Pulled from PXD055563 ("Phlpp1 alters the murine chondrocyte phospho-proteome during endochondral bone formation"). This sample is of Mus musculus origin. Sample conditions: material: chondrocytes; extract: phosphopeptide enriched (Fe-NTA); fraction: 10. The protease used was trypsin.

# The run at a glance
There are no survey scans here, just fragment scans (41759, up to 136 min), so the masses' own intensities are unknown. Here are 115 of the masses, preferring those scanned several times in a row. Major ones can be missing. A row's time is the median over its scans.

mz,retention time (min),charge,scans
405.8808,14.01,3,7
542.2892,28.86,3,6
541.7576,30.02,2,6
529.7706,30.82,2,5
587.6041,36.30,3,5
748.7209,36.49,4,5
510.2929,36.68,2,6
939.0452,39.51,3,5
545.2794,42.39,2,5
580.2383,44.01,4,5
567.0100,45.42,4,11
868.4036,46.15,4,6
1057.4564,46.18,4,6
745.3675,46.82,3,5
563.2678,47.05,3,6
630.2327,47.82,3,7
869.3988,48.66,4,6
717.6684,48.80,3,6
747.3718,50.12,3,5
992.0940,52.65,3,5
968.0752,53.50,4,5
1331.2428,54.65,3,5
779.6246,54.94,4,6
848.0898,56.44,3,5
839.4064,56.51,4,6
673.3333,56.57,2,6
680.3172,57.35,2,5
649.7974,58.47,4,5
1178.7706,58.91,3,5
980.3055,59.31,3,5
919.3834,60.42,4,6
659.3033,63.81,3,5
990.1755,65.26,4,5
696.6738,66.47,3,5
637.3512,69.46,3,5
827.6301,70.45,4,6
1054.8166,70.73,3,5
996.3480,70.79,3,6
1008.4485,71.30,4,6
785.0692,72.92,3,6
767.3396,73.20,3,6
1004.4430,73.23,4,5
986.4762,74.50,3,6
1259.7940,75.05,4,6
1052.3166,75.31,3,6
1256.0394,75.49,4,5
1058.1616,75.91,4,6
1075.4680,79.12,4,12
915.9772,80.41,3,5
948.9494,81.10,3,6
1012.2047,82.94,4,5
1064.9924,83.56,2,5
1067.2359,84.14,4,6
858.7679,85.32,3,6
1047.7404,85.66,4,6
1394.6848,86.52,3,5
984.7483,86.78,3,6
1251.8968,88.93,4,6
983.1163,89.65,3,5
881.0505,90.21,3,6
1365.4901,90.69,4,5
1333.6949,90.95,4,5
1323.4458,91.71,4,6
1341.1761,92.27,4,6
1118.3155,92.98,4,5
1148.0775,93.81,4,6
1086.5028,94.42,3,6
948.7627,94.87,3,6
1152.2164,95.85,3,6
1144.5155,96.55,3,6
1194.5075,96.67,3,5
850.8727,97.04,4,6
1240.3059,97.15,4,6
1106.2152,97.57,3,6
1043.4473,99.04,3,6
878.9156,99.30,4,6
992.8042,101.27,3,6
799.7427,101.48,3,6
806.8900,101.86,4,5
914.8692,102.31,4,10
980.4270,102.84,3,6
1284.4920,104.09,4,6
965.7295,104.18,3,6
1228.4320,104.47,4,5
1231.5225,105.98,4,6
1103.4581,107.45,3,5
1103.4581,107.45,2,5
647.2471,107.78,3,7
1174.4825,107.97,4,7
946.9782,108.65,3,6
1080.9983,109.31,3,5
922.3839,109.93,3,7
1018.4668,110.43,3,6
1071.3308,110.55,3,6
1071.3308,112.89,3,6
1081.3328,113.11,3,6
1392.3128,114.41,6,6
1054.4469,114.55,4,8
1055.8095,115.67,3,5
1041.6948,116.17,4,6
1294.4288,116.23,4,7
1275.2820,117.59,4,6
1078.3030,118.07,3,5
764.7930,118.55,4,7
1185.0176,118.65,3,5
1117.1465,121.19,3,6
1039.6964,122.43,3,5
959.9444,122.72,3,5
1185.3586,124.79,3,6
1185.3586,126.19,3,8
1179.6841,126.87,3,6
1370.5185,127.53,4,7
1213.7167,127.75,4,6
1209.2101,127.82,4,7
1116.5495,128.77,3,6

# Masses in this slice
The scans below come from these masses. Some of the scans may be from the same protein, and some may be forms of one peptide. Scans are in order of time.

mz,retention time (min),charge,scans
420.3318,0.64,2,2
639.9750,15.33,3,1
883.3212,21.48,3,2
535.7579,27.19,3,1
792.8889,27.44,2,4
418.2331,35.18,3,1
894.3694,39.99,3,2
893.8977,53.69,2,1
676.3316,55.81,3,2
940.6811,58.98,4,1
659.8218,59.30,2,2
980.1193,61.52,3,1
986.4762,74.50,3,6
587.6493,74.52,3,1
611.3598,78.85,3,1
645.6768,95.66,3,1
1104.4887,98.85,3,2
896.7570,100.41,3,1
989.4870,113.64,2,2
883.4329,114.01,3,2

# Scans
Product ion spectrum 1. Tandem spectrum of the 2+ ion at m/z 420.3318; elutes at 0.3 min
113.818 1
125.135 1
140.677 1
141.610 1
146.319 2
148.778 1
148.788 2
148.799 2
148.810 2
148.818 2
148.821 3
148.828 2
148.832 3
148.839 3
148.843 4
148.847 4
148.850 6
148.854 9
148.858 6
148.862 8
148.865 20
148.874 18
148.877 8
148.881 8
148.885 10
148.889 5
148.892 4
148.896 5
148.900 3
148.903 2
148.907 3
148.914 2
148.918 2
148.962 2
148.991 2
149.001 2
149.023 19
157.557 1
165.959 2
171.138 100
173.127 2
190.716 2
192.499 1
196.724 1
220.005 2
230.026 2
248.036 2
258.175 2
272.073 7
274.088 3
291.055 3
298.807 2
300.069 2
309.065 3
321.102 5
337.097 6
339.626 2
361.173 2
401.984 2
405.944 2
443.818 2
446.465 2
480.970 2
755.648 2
Labelled peaks: nothing assigned
Candidates, best first: no confident match

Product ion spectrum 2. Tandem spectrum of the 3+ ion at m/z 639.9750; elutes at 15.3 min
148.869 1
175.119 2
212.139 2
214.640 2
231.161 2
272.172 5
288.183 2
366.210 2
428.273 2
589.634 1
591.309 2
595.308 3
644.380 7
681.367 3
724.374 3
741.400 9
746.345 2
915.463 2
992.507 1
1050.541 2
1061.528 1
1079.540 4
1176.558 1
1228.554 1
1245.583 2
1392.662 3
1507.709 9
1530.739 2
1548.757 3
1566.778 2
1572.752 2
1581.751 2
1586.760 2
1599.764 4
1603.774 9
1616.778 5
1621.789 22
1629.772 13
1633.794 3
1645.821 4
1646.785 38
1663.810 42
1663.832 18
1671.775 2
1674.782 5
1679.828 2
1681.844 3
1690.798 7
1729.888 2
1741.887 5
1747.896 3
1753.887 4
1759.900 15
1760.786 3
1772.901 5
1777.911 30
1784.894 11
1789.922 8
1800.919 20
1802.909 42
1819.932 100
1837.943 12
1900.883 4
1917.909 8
Labelled peaks: {"y1 +R": 175.119, "y2 +P": 272.172, "y3 +R": 428.273, "y3++": 214.640, "y6 +PSE": 741.400, "y8 +SS": 915.463, "y11 +SSS": 1176.558, "b1++ +[+304.2071]-R": 231.161, "b2++ +N": 288.183, "y6-NH3": 724.374, "y12-H3PO4": 1245.583, "b3-H3PO4": 644.380, "b4-H3PO4++": 366.210, "b7-H3PO4": 992.507, "b8-H3PO4": 1079.540, "b11-H3PO4": 1392.662, "b12-H3PO4": 1548.757, "b13-H3PO4": 1645.821, "precursor": 1917.909}
Candidates, best first:
#1 [+304.2071]-RNS[+79.9663]SSSSSPSERPR (prob. 0.80)
#2 [+304.2071]-RNSS[+79.9663]SSSSPSERPR (prob. 0.05)

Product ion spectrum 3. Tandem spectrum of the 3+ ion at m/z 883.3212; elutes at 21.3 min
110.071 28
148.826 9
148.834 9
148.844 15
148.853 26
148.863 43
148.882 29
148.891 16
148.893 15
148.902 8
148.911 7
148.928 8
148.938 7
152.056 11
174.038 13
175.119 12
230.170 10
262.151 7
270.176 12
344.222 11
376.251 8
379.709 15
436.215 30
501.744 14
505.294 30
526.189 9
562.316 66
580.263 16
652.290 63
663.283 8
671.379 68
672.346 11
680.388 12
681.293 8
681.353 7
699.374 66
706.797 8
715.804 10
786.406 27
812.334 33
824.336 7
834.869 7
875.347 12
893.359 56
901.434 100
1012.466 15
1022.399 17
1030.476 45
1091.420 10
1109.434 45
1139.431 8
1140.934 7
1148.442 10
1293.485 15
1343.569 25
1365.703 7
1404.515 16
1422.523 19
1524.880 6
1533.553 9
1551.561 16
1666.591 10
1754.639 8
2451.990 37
Labelled peaks: {"y1 +R": 175.119, "y2 +S": 262.151, "y4 +SS": 436.215, "y6 +SE": 652.290, "b1 +[+304.2071]-A": 376.251, "b2 +E": 505.294, "b3 +G": 562.316, "b4 +H": 699.374, "b5 +S": 786.406, "b6 +D": 901.434, "b7 +E": 1030.476, "b8++ +E": 580.263, "y9-H3PO4": 893.359, "y10-H3PO4": 1022.399, "y11-H3PO4": 1109.434, "b7-H2O": 1012.466, "b10-H3PO4": 1343.569, "b11-H3PO4++": 715.804, "a4": 671.379, "imm H": 110.071}
Candidates, best first:
#1 [+304.2071]-AEGHSDEES[+79.9663]DSEGS[+79.9663]DSESSSR (prob. 0.85)
#2 [+304.2071]-AEGHSDEESDS[+79.9663]EGS[+79.9663]DSESSSR (prob. 0.10)

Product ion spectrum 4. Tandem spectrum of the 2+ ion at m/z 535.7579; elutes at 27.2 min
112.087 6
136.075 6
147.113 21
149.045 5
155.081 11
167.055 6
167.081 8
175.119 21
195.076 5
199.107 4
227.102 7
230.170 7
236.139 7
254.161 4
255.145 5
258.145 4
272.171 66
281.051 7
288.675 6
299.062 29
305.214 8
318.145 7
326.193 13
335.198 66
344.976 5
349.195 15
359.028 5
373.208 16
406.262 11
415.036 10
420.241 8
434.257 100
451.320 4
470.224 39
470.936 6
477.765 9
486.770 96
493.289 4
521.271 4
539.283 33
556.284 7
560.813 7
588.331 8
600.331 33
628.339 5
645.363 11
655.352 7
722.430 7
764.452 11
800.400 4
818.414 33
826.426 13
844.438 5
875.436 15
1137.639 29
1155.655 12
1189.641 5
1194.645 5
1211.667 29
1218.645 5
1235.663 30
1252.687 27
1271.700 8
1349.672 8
Labelled peaks: {"b1 +[+304.2071]-E": 434.257, "y2-H2O": 155.081, "y6-H3PO4": 539.283, "b3-H2O": 600.331, "a1": 406.262, "a2": 493.289, "precursor-H3PO4++": 486.770, "intact tag": 305.214}
Candidates, best first:
#1 [+304.2071]-ESPLS[+79.9663]GP (prob. 0.30)
#2 [+304.2071]-ES[+79.9663]PLSGP (prob. 0.25)

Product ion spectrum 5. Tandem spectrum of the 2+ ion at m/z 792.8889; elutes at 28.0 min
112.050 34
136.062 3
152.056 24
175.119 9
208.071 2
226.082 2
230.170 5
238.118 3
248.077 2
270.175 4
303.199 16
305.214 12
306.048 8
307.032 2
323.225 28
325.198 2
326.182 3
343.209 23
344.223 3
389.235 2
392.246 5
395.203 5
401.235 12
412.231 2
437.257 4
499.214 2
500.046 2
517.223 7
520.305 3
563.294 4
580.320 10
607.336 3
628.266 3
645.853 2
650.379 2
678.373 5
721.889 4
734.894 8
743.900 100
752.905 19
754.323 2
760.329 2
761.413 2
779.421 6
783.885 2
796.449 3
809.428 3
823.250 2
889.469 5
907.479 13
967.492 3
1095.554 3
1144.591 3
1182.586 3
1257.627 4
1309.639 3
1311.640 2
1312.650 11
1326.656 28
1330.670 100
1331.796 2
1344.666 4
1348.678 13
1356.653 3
Labelled peaks: {"y1 +R": 175.119, "y3 +PA": 343.209, "b1 +[+304.2071]-S": 392.246, "b2 +Q": 520.305, "b3 +S": 607.336, "b4 +A": 678.373, "b5 +T": 779.421, "b6 +Q": 907.479, "y3-H2O": 325.198, "y3-NH3": 326.182, "y4-H3PO4": 412.231, "y6-H3PO4": 580.320, "y8-H3PO4": 809.428, "y10-H3PO4": 967.492, "y11-H3PO4": 1095.554, "b5-H2O": 761.413, "b6-H2O": 889.469, "b9-H3PO4": 1144.591, "a4": 650.379, "precursor-H3PO4++": 743.900, "precursor-H2O++": 783.885, "intact tag": 305.214}
Candidates, best first:
#1 [+304.2071]-SQSATQPAS[+79.9663]PAR (prob. 0.99)

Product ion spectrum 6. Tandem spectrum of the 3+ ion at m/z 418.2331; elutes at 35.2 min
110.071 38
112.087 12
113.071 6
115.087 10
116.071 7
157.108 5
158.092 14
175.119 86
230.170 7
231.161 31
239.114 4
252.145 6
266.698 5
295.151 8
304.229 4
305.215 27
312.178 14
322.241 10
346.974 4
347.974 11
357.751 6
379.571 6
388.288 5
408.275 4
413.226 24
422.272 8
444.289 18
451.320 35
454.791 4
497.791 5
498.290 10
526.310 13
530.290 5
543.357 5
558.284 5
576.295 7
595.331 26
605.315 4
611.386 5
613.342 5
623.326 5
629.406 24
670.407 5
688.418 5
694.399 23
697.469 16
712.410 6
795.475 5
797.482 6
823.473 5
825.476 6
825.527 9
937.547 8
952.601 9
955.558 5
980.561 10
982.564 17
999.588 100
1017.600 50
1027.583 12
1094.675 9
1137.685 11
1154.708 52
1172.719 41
Labelled peaks: {"y1 +R": 175.119, "y2 +H": 312.178, "y3 +T": 413.226, "y4 +L": 526.310, "b1++ +[+304.2071]-R": 231.161, "y1-H2O": 157.108, "y1-NH3": 158.092, "y2-NH3": 295.151, "y5-H3PO4": 595.331, "y6-H3PO4": 694.399, "b2-NH3": 543.357, "b3-H3PO4": 629.406, "b5-H3PO4++": 422.272, "imm H": 110.071, "imm R-NH3": 112.087, "intact tag": 305.215}
Candidates, best first:
#1 [+304.2071]-RVS[+79.9663]LTHR (prob. 0.99)

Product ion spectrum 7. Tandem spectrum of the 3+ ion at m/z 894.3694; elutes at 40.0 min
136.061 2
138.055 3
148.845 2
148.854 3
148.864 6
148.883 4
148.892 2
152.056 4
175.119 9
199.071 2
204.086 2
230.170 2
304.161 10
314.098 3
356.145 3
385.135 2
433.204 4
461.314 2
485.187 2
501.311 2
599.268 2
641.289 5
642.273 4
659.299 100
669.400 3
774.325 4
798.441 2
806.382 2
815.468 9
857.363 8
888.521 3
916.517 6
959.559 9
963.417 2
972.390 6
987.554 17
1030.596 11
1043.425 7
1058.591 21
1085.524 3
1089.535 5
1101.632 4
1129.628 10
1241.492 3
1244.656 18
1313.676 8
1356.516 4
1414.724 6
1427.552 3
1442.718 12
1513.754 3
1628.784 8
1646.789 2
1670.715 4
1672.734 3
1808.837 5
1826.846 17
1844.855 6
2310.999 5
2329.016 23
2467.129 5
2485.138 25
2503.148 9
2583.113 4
Labelled peaks: {"y1 +R": 175.119, "y2 +E": 304.161, "y3 +E": 433.204, "y5 +PE": 659.299, "y6 +D": 774.325, "b1 +[+304.2071]-R": 461.314, "b5": 815.468, "b6 +T": 916.517, "b7 +A": 987.554, "b8 +A": 1058.591, "b9 +A": 1129.628, "b10 +D": 1244.656, "y5-H2O": 641.289, "y5-NH3": 642.273, "y7-H3PO4": 857.363, "y8-H3PO4": 972.390, "y9-H3PO4": 1043.425, "b2-NH3": 501.311, "b4-NH3": 669.400, "b5-NH3": 798.441, "b11-H3PO4": 1313.676, "b12-H3PO4": 1442.718, "b13-H3PO4": 1513.754, "b14-H3PO4": 1628.784, "a6": 888.521, "a7": 959.559, "a8": 1030.596, "a9": 1101.632, "int PEE": 356.145, "int PEEE": 485.187}
Candidates, best first:
#1 [+304.2071]-RGPAETAAADS[+79.9663]EADT[+79.9663]DPEEER (prob. 0.99)

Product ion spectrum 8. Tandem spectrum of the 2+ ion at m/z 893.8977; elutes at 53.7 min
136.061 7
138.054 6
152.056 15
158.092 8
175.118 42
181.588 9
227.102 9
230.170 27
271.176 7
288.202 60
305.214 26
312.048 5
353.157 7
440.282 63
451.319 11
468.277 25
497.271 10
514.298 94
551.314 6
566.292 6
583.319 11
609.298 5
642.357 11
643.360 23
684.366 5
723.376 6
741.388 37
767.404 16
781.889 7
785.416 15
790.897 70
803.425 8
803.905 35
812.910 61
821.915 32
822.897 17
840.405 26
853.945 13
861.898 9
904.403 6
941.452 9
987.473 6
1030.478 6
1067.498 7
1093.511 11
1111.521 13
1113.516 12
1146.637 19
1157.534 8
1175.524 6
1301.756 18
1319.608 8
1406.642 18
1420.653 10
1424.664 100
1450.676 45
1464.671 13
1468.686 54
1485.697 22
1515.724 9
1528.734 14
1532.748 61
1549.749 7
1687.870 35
Labelled peaks: {"y1 +R": 175.118, "y2 +L": 288.202, "y4 +PE": 514.298, "b1 +[+304.2071]-Y": 468.277, "b5": 904.403, "y1-NH3": 158.092, "y2-NH3": 271.176, "y4-NH3": 497.271, "y5-H3PO4": 583.319, "y6-H3PO4": 684.366, "y7-H3PO4": 785.416, "y9-H3PO4": 987.473, "b2-CH4SO": 551.314, "b5-CH4SO": 840.405, "b6-CH4SO": 941.452, "b8-H3PO4": 1175.524, "a1": 440.282, "precursor-CH4SO++": 861.898, "intact tag": 305.214}
Candidates, best first:
#1 [+304.2071]-YM[+15.9949]SSDTTS[+79.9663]PELR (prob. 0.95)

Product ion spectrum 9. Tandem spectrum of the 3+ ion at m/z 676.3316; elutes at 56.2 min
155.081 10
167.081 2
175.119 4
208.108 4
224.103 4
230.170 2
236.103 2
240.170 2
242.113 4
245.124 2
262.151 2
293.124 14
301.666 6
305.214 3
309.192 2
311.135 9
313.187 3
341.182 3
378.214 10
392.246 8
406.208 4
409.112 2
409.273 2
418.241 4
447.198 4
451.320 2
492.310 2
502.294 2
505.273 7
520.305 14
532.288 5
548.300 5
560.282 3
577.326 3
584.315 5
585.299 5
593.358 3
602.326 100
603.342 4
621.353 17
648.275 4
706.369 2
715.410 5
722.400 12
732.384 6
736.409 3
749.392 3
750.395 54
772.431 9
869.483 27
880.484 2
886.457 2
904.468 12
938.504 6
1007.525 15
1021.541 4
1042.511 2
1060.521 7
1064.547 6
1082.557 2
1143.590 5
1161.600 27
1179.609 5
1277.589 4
Labelled peaks: {"y1 +R": 175.119, "y2 +S": 262.151, "y4 +GV": 418.241, "y5 +S": 505.273, "y6 +P": 602.326, "y6++": 301.666, "y7 +I": 715.410, "y8 +G": 772.431, "y9 +P": 869.483, "y13": 1277.589, "b1 +[+304.2071]-S": 392.246, "b2 +Q": 520.305, "b3 +T": 621.353, "b4 +E": 750.395, "b6 +PG": 904.468, "y2-NH3": 245.124, "y6-H2O": 584.315, "y6-NH3": 585.299, "y10-H3PO4": 938.504, "y12-H3PO4": 1082.557, "y13-H3PO4": 1179.609, "b2-H2O": 502.294, "b3-H2O": 603.342, "b4-H2O": 732.384, "b6-H2O": 886.457, "b8-H3PO4": 1060.521, "a2": 492.310, "a3": 593.358, "a4": 722.400, "int PG": 155.081, "int PGS-H2O": 224.103, "int PGS": 242.113, "int PSGV": 341.182, "int PGSS[+79.9663]": 409.112, "intact tag": 305.214}
Candidates, best first:
#1 [+304.2071]-SQTEPGSS[+79.9663]PGIPSGVSR (prob. 0.95)
#2 [+304.2071]-SQTEPGS[+79.9663]SPGIPSGVSR (prob. 0.05)

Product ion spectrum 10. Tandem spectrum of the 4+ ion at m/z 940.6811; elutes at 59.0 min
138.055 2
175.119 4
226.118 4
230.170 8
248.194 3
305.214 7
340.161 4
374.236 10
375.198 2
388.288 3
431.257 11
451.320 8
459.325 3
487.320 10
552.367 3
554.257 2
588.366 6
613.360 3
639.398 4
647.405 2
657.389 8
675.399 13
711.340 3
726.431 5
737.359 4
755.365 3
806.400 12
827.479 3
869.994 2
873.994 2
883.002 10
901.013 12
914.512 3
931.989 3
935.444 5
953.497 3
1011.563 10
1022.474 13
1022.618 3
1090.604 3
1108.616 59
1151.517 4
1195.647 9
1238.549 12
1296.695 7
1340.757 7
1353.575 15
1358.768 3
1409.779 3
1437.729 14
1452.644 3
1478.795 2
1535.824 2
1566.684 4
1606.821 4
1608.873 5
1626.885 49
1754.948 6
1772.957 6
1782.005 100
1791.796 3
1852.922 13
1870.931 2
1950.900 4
Labelled peaks: {"y1 +R": 175.119, "y3 +AE": 375.198, "y8": 806.400, "y9 +E": 935.444, "y10 +S": 1022.474, "y11 +E": 1151.517, "y12 +S": 1238.549, "y13 +D": 1353.575, "y14 +V": 1452.644, "y15 +N": 1566.684, "y17 +PQ": 1791.796, "b2-H3PO4": 431.257, "b10-H3PO4": 1606.821, "b12-H3PO4": 1870.931, "b12-H2O": 1950.900, "intact tag": 305.214}
Candidates, best first:
#1 [+304.2071]-GS[+79.9663]PSHSK[+304.2071]S[+79.9663]PAYTPQNVDSESESGSSIAER (prob. 0.45)
#2 [+304.2071]-GS[+79.9663]PSHS[+79.9663]K[+304.2071]SPAYTPQNVDSESESGSSIAER (prob. 0.10)
#3 [+304.2071]-GS[+79.9663]PSHSK[+304.2071]SPAYT[+79.9663]PQNVDSESESGSSIAER (prob. 0.10)
#4 [+304.2071]-GS[+79.9663]PS[+79.9663]HSK[+304.2071]SPAYTPQNVDSESESGSSIAER (prob. 0.05)

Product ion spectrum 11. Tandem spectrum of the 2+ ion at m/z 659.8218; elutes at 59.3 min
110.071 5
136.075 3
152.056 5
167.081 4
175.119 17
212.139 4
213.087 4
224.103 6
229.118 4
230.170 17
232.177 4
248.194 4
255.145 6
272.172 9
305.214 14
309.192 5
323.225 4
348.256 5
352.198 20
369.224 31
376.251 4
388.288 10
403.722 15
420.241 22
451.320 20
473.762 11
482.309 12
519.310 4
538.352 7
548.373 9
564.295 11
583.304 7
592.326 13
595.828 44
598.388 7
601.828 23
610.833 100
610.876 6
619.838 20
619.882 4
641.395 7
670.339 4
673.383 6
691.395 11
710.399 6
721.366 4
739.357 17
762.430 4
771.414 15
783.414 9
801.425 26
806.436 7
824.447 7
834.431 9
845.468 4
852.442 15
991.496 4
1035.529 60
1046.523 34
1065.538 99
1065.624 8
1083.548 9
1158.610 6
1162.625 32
Labelled peaks: {"y1 +R": 175.119, "y2 +P": 272.172, "y3 +P": 369.224, "y4 +L": 482.309, "b1 +[+304.2071]-D": 420.241, "b2 +Y": 583.304, "b3 +S": 670.339, "y2-NH3": 255.145, "y3-NH3": 352.198, "y7-H3PO4": 801.425, "b4-H3PO4": 739.357, "b5-H3PO4": 852.442, "precursor-H3PO4++": 610.833, "imm Y": 136.075, "intact tag": 305.214}
Candidates, best first:
#1 [+304.2071]-DYSS[+79.9663]LPPR (prob. 0.95)
#2 [+304.2071]-DYS[+79.9663]SLPPR (prob. 0.05)

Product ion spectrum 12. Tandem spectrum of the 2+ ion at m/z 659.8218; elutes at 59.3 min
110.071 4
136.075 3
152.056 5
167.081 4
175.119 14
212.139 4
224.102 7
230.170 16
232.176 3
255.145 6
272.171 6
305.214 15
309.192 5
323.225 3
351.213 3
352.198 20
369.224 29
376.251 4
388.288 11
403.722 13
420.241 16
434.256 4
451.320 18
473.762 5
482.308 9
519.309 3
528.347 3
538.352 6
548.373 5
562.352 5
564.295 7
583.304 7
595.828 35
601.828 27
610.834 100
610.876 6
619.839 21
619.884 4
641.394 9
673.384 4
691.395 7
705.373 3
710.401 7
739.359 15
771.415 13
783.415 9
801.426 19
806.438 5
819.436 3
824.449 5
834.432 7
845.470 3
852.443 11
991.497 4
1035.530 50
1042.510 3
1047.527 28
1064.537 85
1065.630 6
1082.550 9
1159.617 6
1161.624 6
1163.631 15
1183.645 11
The same precursor as scan 11 and at about the same time. The peaks in common include scan 11's b1, b2, y1, y2, y3 and y4.
Labelled peaks: {"y1 +R": 175.119, "y2 +P": 272.171, "y3 +P": 369.224, "y4 +L": 482.308, "b1 +[+304.2071]-D": 420.241, "b2 +Y": 583.304, "y2-NH3": 255.145, "y3-H2O": 351.213, "y3-NH3": 352.198, "y7-H3PO4": 801.426, "b4-H3PO4": 739.359, "b5-H3PO4": 852.443, "precursor-H3PO4++": 610.834, "imm Y": 136.075, "intact tag": 305.214}
Candidates, best first:
#1 [+304.2071]-DYSS[+79.9663]LPPR (prob. 0.65)
#2 [+304.2071]-DYS[+79.9663]SLPPR (prob. 0.35)

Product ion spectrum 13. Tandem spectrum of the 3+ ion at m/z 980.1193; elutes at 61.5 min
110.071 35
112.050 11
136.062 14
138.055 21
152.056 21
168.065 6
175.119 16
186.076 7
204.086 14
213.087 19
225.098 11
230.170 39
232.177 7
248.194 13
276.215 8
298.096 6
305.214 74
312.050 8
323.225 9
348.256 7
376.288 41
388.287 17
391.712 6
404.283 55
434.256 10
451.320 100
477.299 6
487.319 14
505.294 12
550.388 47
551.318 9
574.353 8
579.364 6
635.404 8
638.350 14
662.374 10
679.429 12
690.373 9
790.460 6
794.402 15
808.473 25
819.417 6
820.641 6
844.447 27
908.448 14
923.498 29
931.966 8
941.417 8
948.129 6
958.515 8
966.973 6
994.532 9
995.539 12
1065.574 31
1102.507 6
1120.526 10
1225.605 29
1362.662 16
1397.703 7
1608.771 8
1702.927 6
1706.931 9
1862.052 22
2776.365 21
Labelled peaks: {"y1 +K[+304.2071]": 451.320, "y2 +V": 550.388, "y3 +E": 679.429, "y4 +E": 808.473, "y5 +D": 923.498, "y6 +A": 994.532, "y7 +A": 1065.574, "y8 +C[+57.0215]": 1225.605, "y9 +H": 1362.662, "y15++": 966.973, "b1 +[+304.2071]-V": 404.283, "b2 +M[+15.9949]": 551.318, "b3 +S": 638.350, "y4-H2O": 790.460, "b2-CH4SO": 487.319, "b3-CH4SO": 574.353, "b5-H3PO4": 794.402, "b6-H3PO4": 908.448, "b8-H3PO4": 1120.526, "a1": 376.288, "int PD": 213.087, "int SH": 225.098, "int HC[+57.0215]": 298.096, "imm H": 110.071, "intact tag": 305.214}
Candidates, best first:
#1 [+304.2071]-VM[+15.9949]SSS[+79.9663]NPDLTGSHC[+57.0215]AADEEVK[+304.2071] (prob. 0.50)
#2 [+304.2071]-VM[+15.9949]SS[+79.9663]SNPDLTGSHC[+57.0215]AADEEVK[+304.2071] (prob. 0.45)

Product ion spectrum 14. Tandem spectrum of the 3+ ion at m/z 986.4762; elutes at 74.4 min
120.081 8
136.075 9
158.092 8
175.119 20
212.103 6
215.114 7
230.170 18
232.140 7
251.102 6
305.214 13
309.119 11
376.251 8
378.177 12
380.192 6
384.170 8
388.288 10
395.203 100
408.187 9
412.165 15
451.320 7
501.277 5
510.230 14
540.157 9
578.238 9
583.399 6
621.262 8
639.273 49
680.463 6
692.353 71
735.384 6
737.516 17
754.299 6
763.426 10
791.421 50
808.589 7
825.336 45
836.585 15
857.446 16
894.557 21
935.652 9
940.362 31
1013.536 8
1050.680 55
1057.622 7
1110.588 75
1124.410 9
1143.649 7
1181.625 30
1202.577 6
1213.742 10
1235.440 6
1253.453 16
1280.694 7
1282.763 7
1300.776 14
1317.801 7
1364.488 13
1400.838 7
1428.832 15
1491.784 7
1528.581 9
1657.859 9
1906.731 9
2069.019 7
Labelled peaks: {"y1 +R": 175.119, "y4 +QTP": 501.277, "y8": 857.446, "y10 +GV": 1013.536, "y11 +P": 1110.588, "y12 +A": 1181.625, "y13 +V": 1280.694, "y15 +PN": 1491.784, "b1 +[+304.2071]-A": 376.251, "b4 +SND": 692.353, "b5 +V": 791.421, "b9": 1202.577, "y1-NH3": 158.092, "y17-H3PO4": 1657.859, "y21-H3PO4": 2069.019, "a5": 763.426, "int PPGC[+57.0215]": 412.165, "intact tag": 305.214}
Candidates, best first:
#1 [+304.2071]-ASNDVPPGC[+57.0215]PS[+79.9663]PNVAPGVGAVEQTPR (prob. 0.90)

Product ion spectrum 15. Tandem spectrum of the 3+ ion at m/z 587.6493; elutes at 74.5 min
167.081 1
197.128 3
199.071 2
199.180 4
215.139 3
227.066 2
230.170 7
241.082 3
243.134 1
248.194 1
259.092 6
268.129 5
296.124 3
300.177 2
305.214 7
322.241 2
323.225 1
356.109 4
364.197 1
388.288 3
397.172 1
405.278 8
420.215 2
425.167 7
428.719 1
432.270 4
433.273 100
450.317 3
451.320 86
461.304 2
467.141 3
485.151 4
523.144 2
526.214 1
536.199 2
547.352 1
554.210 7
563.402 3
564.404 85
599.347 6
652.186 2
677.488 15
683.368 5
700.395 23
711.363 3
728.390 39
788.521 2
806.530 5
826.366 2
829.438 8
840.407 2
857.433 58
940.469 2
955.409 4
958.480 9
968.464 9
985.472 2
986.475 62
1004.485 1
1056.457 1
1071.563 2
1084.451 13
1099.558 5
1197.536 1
Labelled peaks: {"y1 +K[+304.2071]": 451.320, "y2 +I": 564.404, "y3 +I": 677.488, "y4 +E": 806.530, "b1 +[+304.2071]-Q": 433.273, "b4 +PS[+79.9663]E": 826.366, "b5 +E": 955.409, "b6 +E": 1084.451, "b7 +I": 1197.536, "y4-H2O": 788.521, "b3-H3PO4": 599.347, "b4-H3PO4": 728.390, "b5-H3PO4": 857.433, "b6-H3PO4": 986.475, "b7-H3PO4": 1099.558, "a1": 405.278, "a6": 1056.457, "int EI-CO": 215.139, "int EE-H2O": 241.082, "int EI": 243.134, "int EE": 259.092, "int PS[+79.9663]EE": 523.144, "int PS[+79.9663]EEE": 652.186, "intact tag": 305.214}
Candidates, best first:
#1 [+304.2071]-QPS[+79.9663]EEEIIK[+304.2071] (prob. 0.98)

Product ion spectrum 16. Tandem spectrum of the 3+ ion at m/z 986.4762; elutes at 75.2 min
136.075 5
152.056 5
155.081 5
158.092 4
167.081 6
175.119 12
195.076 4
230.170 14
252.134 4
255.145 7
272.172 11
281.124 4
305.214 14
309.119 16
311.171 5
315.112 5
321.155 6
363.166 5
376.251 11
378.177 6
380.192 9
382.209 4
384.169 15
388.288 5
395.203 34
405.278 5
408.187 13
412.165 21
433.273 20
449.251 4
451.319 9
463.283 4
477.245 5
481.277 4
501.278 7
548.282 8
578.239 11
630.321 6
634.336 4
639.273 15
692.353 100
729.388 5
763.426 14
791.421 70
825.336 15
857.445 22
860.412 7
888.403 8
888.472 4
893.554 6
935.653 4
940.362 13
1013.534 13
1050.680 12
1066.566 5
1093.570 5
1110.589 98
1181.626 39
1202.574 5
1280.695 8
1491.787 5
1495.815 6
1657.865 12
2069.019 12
The same precursor as scan 14. Recurring here: that scan's y1, y4, y8, y10, y11, y12, y13 and y15.
Labelled peaks: {"y1 +R": 175.119, "y2 +P": 272.172, "y4 +QT": 501.278, "y5 +E": 630.321, "y6 +V": 729.388, "y8 +GA": 857.445, "y10 +GV": 1013.534, "y11 +P": 1110.589, "y12 +A": 1181.626, "y13 +V": 1280.695, "y15 +PN": 1491.787, "b1 +[+304.2071]-A": 376.251, "b2 +S": 463.283, "b4 +ND": 692.353, "b5 +V": 791.421, "b6 +P": 888.472, "b9 +PGC[+57.0215]": 1202.574, "y1-NH3": 158.092, "y2-NH3": 255.145, "y11-NH3": 1093.570, "y17-H3PO4": 1657.865, "y21-H3PO4": 2069.019, "a5": 763.426, "int PG": 155.081, "int PPG": 252.134, "int PNV": 311.171, "int PGC[+57.0215]": 315.112, "int PNVA": 382.209, "int PPGC[+57.0215]": 412.165, "int PGVGAV": 481.277, "intact tag": 305.214}
Candidates, best first:
#1 [+304.2071]-ASNDVPPGC[+57.0215]PS[+79.9663]PNVAPGVGAVEQTPR (prob. 0.99)

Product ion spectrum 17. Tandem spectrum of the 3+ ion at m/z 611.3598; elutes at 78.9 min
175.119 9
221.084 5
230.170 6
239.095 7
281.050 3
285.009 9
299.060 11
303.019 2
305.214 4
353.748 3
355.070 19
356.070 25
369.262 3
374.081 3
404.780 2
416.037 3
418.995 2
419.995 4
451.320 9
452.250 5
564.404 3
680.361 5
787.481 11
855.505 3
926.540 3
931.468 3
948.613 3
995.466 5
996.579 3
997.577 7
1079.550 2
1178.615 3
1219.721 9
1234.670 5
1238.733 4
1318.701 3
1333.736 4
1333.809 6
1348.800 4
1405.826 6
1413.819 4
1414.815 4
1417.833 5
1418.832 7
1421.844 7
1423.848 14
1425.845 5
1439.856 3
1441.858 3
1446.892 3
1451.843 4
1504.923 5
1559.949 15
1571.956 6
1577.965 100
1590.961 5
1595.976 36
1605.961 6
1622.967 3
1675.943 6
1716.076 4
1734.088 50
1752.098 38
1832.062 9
Labelled peaks: {"y1 +R": 175.119, "b1++ +[+304.2071]-K[+304.2071]": 369.262, "b2++ +A": 404.780, "b7": 1318.701, "y8-H3PO4": 855.505, "y9-H3PO4": 926.540, "y10-H3PO4": 997.577, "b4-H2O": 948.613, "b8-H3PO4": 1333.809, "b9-H3PO4": 1446.892, "b10-H3PO4": 1559.949, "precursor": 1832.062, "intact tag": 305.214}
Candidates, best first:
#1 [+304.2071]-K[+304.2071]AASS[+79.9663]ANLLLR (prob. 0.55)
#2 [+304.2071]-K[+304.2071]AAS[+79.9663]SANLLLR (prob. 0.35)

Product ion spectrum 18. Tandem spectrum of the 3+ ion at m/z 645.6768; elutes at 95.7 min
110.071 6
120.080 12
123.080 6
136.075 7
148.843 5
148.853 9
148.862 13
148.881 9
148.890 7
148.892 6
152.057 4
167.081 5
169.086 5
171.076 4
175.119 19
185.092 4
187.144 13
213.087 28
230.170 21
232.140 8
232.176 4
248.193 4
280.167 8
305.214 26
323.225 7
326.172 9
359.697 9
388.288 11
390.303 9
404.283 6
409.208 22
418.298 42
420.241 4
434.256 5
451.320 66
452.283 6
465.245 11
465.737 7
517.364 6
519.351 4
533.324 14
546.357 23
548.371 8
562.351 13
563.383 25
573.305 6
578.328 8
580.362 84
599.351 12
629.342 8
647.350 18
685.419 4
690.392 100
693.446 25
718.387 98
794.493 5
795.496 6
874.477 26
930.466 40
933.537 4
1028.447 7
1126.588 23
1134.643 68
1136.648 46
Labelled peaks: {"y1 +K[+304.2071]": 451.320, "y2 +E": 580.362, "y3 +I": 693.446, "y4 +T": 794.493, "b1 +[+304.2071]-C[+57.0215]": 465.245, "b2 +L": 578.328, "b6": 1028.447, "y2-H2O": 562.351, "b3-H3PO4": 647.350, "b4-H3PO4": 718.387, "b6-H3PO4": 930.466, "int PDL": 326.172, "intact tag": 305.214}
Candidates, best first:
#1 [+304.2071]-C[+57.0215]LS[+79.9663]APDLTIEK[+304.2071] (prob. 0.85)

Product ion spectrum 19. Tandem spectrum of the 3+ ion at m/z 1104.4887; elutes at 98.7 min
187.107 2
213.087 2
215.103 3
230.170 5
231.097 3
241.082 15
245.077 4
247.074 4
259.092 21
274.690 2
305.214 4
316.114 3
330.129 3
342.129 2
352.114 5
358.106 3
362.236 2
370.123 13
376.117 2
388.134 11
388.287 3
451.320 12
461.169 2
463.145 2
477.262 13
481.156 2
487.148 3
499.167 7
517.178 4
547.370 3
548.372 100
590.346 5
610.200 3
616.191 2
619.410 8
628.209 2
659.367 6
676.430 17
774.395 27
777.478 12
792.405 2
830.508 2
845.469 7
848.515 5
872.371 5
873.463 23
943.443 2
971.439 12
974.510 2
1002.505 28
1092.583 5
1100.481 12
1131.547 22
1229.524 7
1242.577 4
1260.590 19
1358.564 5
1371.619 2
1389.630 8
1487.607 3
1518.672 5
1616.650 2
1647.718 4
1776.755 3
Labelled peaks: {"y1 +K[+304.2071]": 451.320, "y2 +P": 548.372, "y2++": 274.690, "y3 +A": 619.410, "y4 +G": 676.430, "y5 +T": 777.478, "y6 +A": 848.515, "y8 +DE": 1092.583, "b1 +[+304.2071]-G": 362.236, "b2 +D": 477.262, "b3 +L": 590.346, "b5 +S[+79.9663]D": 872.371, "b6 +V": 971.439, "b7 +E": 1100.481, "b8 +E": 1229.524, "b9 +E": 1358.564, "b10 +E": 1487.607, "b11 +E": 1616.650, "y6-H2O": 830.508, "b4-H3PO4": 659.367, "b5-H3PO4": 774.395, "b6-H3PO4": 873.463, "b7-H3PO4": 1002.505, "b8-H3PO4": 1131.547, "b9-H3PO4": 1260.590, "b10-H3PO4": 1389.630, "b11-H3PO4": 1518.672, "b12-H3PO4": 1647.718, "b13-H3PO4": 1776.755, "a6": 943.443, "int DV-CO": 187.107, "int DV": 215.103, "int EE-CO": 231.097, "int EE-H2O": 241.082, "int DE": 245.077, "int MD": 247.074, "int EE": 259.092, "int DEA": 316.114, "int DVD": 330.129, "int EMD-H2O": 358.106, "int EEE-H2O": 370.123, "int EMD": 376.117, "int EEE": 388.134, "int MDVD": 461.169, "int EEEE": 517.178, "intact tag": 305.214}
Candidates, best first:
#1 [+304.2071]-GDLS[+79.9663]DVEEEEEEEMDVDEATGAPK[+304.2071] (prob. 0.99)

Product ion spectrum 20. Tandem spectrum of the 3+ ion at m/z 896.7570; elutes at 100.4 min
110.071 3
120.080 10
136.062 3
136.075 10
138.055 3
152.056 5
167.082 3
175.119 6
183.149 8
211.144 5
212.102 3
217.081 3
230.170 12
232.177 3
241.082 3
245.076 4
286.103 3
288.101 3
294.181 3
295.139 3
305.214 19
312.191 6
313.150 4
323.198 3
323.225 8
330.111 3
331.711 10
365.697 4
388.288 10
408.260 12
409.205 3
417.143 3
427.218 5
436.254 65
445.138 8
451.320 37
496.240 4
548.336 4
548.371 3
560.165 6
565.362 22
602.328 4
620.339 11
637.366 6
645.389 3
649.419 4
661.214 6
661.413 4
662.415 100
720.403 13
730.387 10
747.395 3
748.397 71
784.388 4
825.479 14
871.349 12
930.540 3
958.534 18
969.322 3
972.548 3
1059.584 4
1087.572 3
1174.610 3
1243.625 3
Labelled peaks: {"y1 +K[+304.2071]": 451.320, "y2 +N": 565.362, "y3 +P": 662.415, "y3++": 331.711, "y4 +Y": 825.479, "y5 +F": 972.548, "y6 +D": 1087.572, "b1 +[+304.2071]-M": 436.254, "b3 +PS": 620.339, "b4 +Q": 748.397, "b6 +PL": 958.534, "b7 +T": 1059.584, "b8 +D": 1174.610, "y2-NH3": 548.336, "y3-NH3": 645.389, "y3-NH3++": 323.198, "b3-H2O": 602.328, "b4-H2O": 730.387, "b9-H3PO4": 1243.625, "a1": 408.260, "a4": 720.403, "a6": 930.540, "int PL-CO": 183.149, "int PL": 211.144, "int PN": 212.102, "int TD": 217.081, "int ED": 245.076, "int PLT-H2O": 294.181, "int PSQ-H2O": 295.139, "int PLT": 312.191, "int PSQ": 313.150, "int PLTD": 427.218, "imm F": 120.080, "imm Y": 136.075, "intact tag": 305.214}
Candidates, best first:
#1 [+304.2071]-MPSQPLTDS[+79.9663]MEDFYPNK[+304.2071] (prob. 0.99)

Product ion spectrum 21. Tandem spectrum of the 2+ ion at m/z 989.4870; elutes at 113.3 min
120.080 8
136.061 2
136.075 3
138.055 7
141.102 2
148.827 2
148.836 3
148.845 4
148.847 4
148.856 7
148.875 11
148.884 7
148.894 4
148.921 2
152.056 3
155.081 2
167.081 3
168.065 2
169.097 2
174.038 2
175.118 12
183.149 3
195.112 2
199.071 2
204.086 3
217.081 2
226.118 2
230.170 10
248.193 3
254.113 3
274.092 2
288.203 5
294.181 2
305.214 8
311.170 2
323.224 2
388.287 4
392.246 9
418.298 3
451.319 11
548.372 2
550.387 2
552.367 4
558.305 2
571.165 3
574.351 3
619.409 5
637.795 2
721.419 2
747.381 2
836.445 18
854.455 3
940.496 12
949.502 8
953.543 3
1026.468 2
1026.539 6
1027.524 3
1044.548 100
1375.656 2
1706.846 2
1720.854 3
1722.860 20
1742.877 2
Labelled peaks: {"y1 +R": 175.118, "y2 +L": 288.203, "y6": 747.381, "y9 +PSL": 1044.548, "b1 +[+304.2071]-S": 392.246, "y9-H2O": 1026.539, "y9-NH3": 1027.524, "y12-H3PO4": 1375.656, "b3-H3PO4": 574.351, "b4-H3PO4": 721.419, "b5-H3PO4": 836.445, "precursor-H3PO4++": 940.496, "imm F": 120.080, "intact tag": 305.214}
Candidates, best first:
#1 [+304.2071]-SLS[+79.9663]FDPSLGLC[+57.0215]ELR (prob. 0.99)

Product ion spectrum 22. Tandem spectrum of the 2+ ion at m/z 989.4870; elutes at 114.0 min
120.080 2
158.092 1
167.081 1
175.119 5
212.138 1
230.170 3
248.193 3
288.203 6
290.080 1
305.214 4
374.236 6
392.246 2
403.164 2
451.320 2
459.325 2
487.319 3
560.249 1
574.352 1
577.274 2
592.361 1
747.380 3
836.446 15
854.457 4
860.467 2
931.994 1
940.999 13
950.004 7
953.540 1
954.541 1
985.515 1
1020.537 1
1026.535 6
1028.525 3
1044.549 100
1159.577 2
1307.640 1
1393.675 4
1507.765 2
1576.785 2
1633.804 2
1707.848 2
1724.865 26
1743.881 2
Same precursor as scan 21. A modification may sit on another residue here, which would move the fragments between the two sites. Shared peaks include scan 21's y1, y2, y6 and y9.
Labelled peaks: {"y1 +R": 175.119, "y2 +L": 288.203, "y4 +C[+57.0215]E": 577.274, "y6 +GL": 747.380, "y7 +L": 860.467, "y9 +PS": 1044.549, "y10 +D": 1159.577, "y12 +SF": 1393.675, "y1-NH3": 158.092, "y4-NH3": 560.249, "y9-H2O": 1026.535, "b2-H3PO4": 487.319, "b3-H3PO4": 574.352, "b5-H3PO4": 836.446, "b7-H3PO4": 1020.537, "int C[+57.0215]E": 290.080, "int LC[+57.0215]E": 403.164, "imm F": 120.080, "intact tag": 305.214}
Candidates, best first:
#1 [+304.2071]-S[+79.9663]LSFDPSLGLC[+57.0215]ELR (prob. 0.90)
#2 [+304.2071]-SLS[+79.9663]FDPSLGLC[+57.0215]ELR (prob. 0.10)

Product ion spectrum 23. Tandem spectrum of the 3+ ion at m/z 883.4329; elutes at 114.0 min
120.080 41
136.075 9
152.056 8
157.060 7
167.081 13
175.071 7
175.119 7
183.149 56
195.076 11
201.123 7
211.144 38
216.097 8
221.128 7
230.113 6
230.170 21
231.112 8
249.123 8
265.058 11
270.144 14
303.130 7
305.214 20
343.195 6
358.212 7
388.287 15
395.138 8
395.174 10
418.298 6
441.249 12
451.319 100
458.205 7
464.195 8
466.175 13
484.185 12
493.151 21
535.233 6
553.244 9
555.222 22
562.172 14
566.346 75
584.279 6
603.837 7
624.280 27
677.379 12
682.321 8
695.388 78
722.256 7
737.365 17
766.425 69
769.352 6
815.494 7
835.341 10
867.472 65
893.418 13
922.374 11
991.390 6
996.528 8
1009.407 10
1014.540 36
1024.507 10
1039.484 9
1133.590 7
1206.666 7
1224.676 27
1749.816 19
Labelled peaks: nothing assigned
Candidates, best first: not identified

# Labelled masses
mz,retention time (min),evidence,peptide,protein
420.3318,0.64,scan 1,not assigned,-
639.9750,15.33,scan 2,[+304.2071]-RNS[+79.9663]SSSSSPSERPR (site uncertain),Eml3
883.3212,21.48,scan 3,[+304.2071]-AEGHSDEES[+79.9663]DSEGS[+79.9663]DSESSSR (site uncertain),Stk26
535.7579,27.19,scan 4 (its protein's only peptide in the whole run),[+304.2071]-ESPLS[+79.9663]GP (only a guess),"Klhl13, if the peptide is right (rests on one peptide)"
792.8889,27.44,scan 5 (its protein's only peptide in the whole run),[+304.2071]-SQSATQPAS[+79.9663]PAR,Alkbh3 (rests on one peptide)
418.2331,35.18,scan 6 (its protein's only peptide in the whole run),[+304.2071]-RVS[+79.9663]LTHR,Ppp1r16a (rests on one peptide)
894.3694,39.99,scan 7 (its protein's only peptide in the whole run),[+304.2071]-RGPAETAAADS[+79.9663]EADT[+79.9663]DPEEER,Fbxo31 (rests on one peptide)
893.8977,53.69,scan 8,[+304.2071]-YM[+15.9949]SSDTTS[+79.9663]PELR,Sin3a
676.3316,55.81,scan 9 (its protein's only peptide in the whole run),[+304.2071]-SQTEPGSS[+79.9663]PGIPSGVSR (site uncertain),Pdpk1 (rests on one peptide)
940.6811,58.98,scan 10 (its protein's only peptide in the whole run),[+304.2071]-GS[+79.9663]PSHSK[+304.2071]S[+79.9663]PAYTPQNVDSESESGSSIAER (only a guess),"Med1, if the peptide is right (rests on one peptide)"
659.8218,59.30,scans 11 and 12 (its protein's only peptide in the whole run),[+304.2071]-DYSS[+79.9663]LPPR (site uncertain),Dnmbp (rests on one peptide)
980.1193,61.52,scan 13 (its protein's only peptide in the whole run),[+304.2071]-VM[+15.9949]SSS[+79.9663]NPDLTGSHC[+57.0215]AADEEVK[+304.2071] (site uncertain),Dock8 (rests on one peptide)
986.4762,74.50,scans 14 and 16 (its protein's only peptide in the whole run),[+304.2071]-ASNDVPPGC[+57.0215]PS[+79.9663]PNVAPGVGAVEQTPR,Cdkn1c (rests on one peptide)
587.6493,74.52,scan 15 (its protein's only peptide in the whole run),[+304.2071]-QPS[+79.9663]EEEIIK[+304.2071],Pea15 (rests on one peptide)
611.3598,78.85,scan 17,[+304.2071]-K[+304.2071]AASS[+79.9663]ANLLLR (site uncertain),Eml3
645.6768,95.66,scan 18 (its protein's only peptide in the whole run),[+304.2071]-C[+57.0215]LS[+79.9663]APDLTIEK[+304.2071],Rnf169 (rests on one peptide)
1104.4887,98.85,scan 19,[+304.2071]-GDLS[+79.9663]DVEEEEEEEMDVDEATGAPK[+304.2071],Sin3a
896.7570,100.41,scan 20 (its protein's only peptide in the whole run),[+304.2071]-MPSQPLTDS[+79.9663]MEDFYPNK[+304.2071],Lrch2 (rests on one peptide)
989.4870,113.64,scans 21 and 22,[+304.2071]-SLS[+79.9663]FDPSLGLC[+57.0215]ELR,Mdm2
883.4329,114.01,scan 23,not assigned,-

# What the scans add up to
- Scans 2 and 17: 2 peptides of Echinoderm microtubule-associated protein-like 3 (Eml3, Q8VC03). These scans cover residues 155-168 and 174-184 of its 897 residues.
- Scans 8 and 19: 2 peptides of Paired amphipathic helix protein Sin3a (Sin3a, Q60520). These scans cover residues 830-853 and 1106-1117 of its 1274 residues.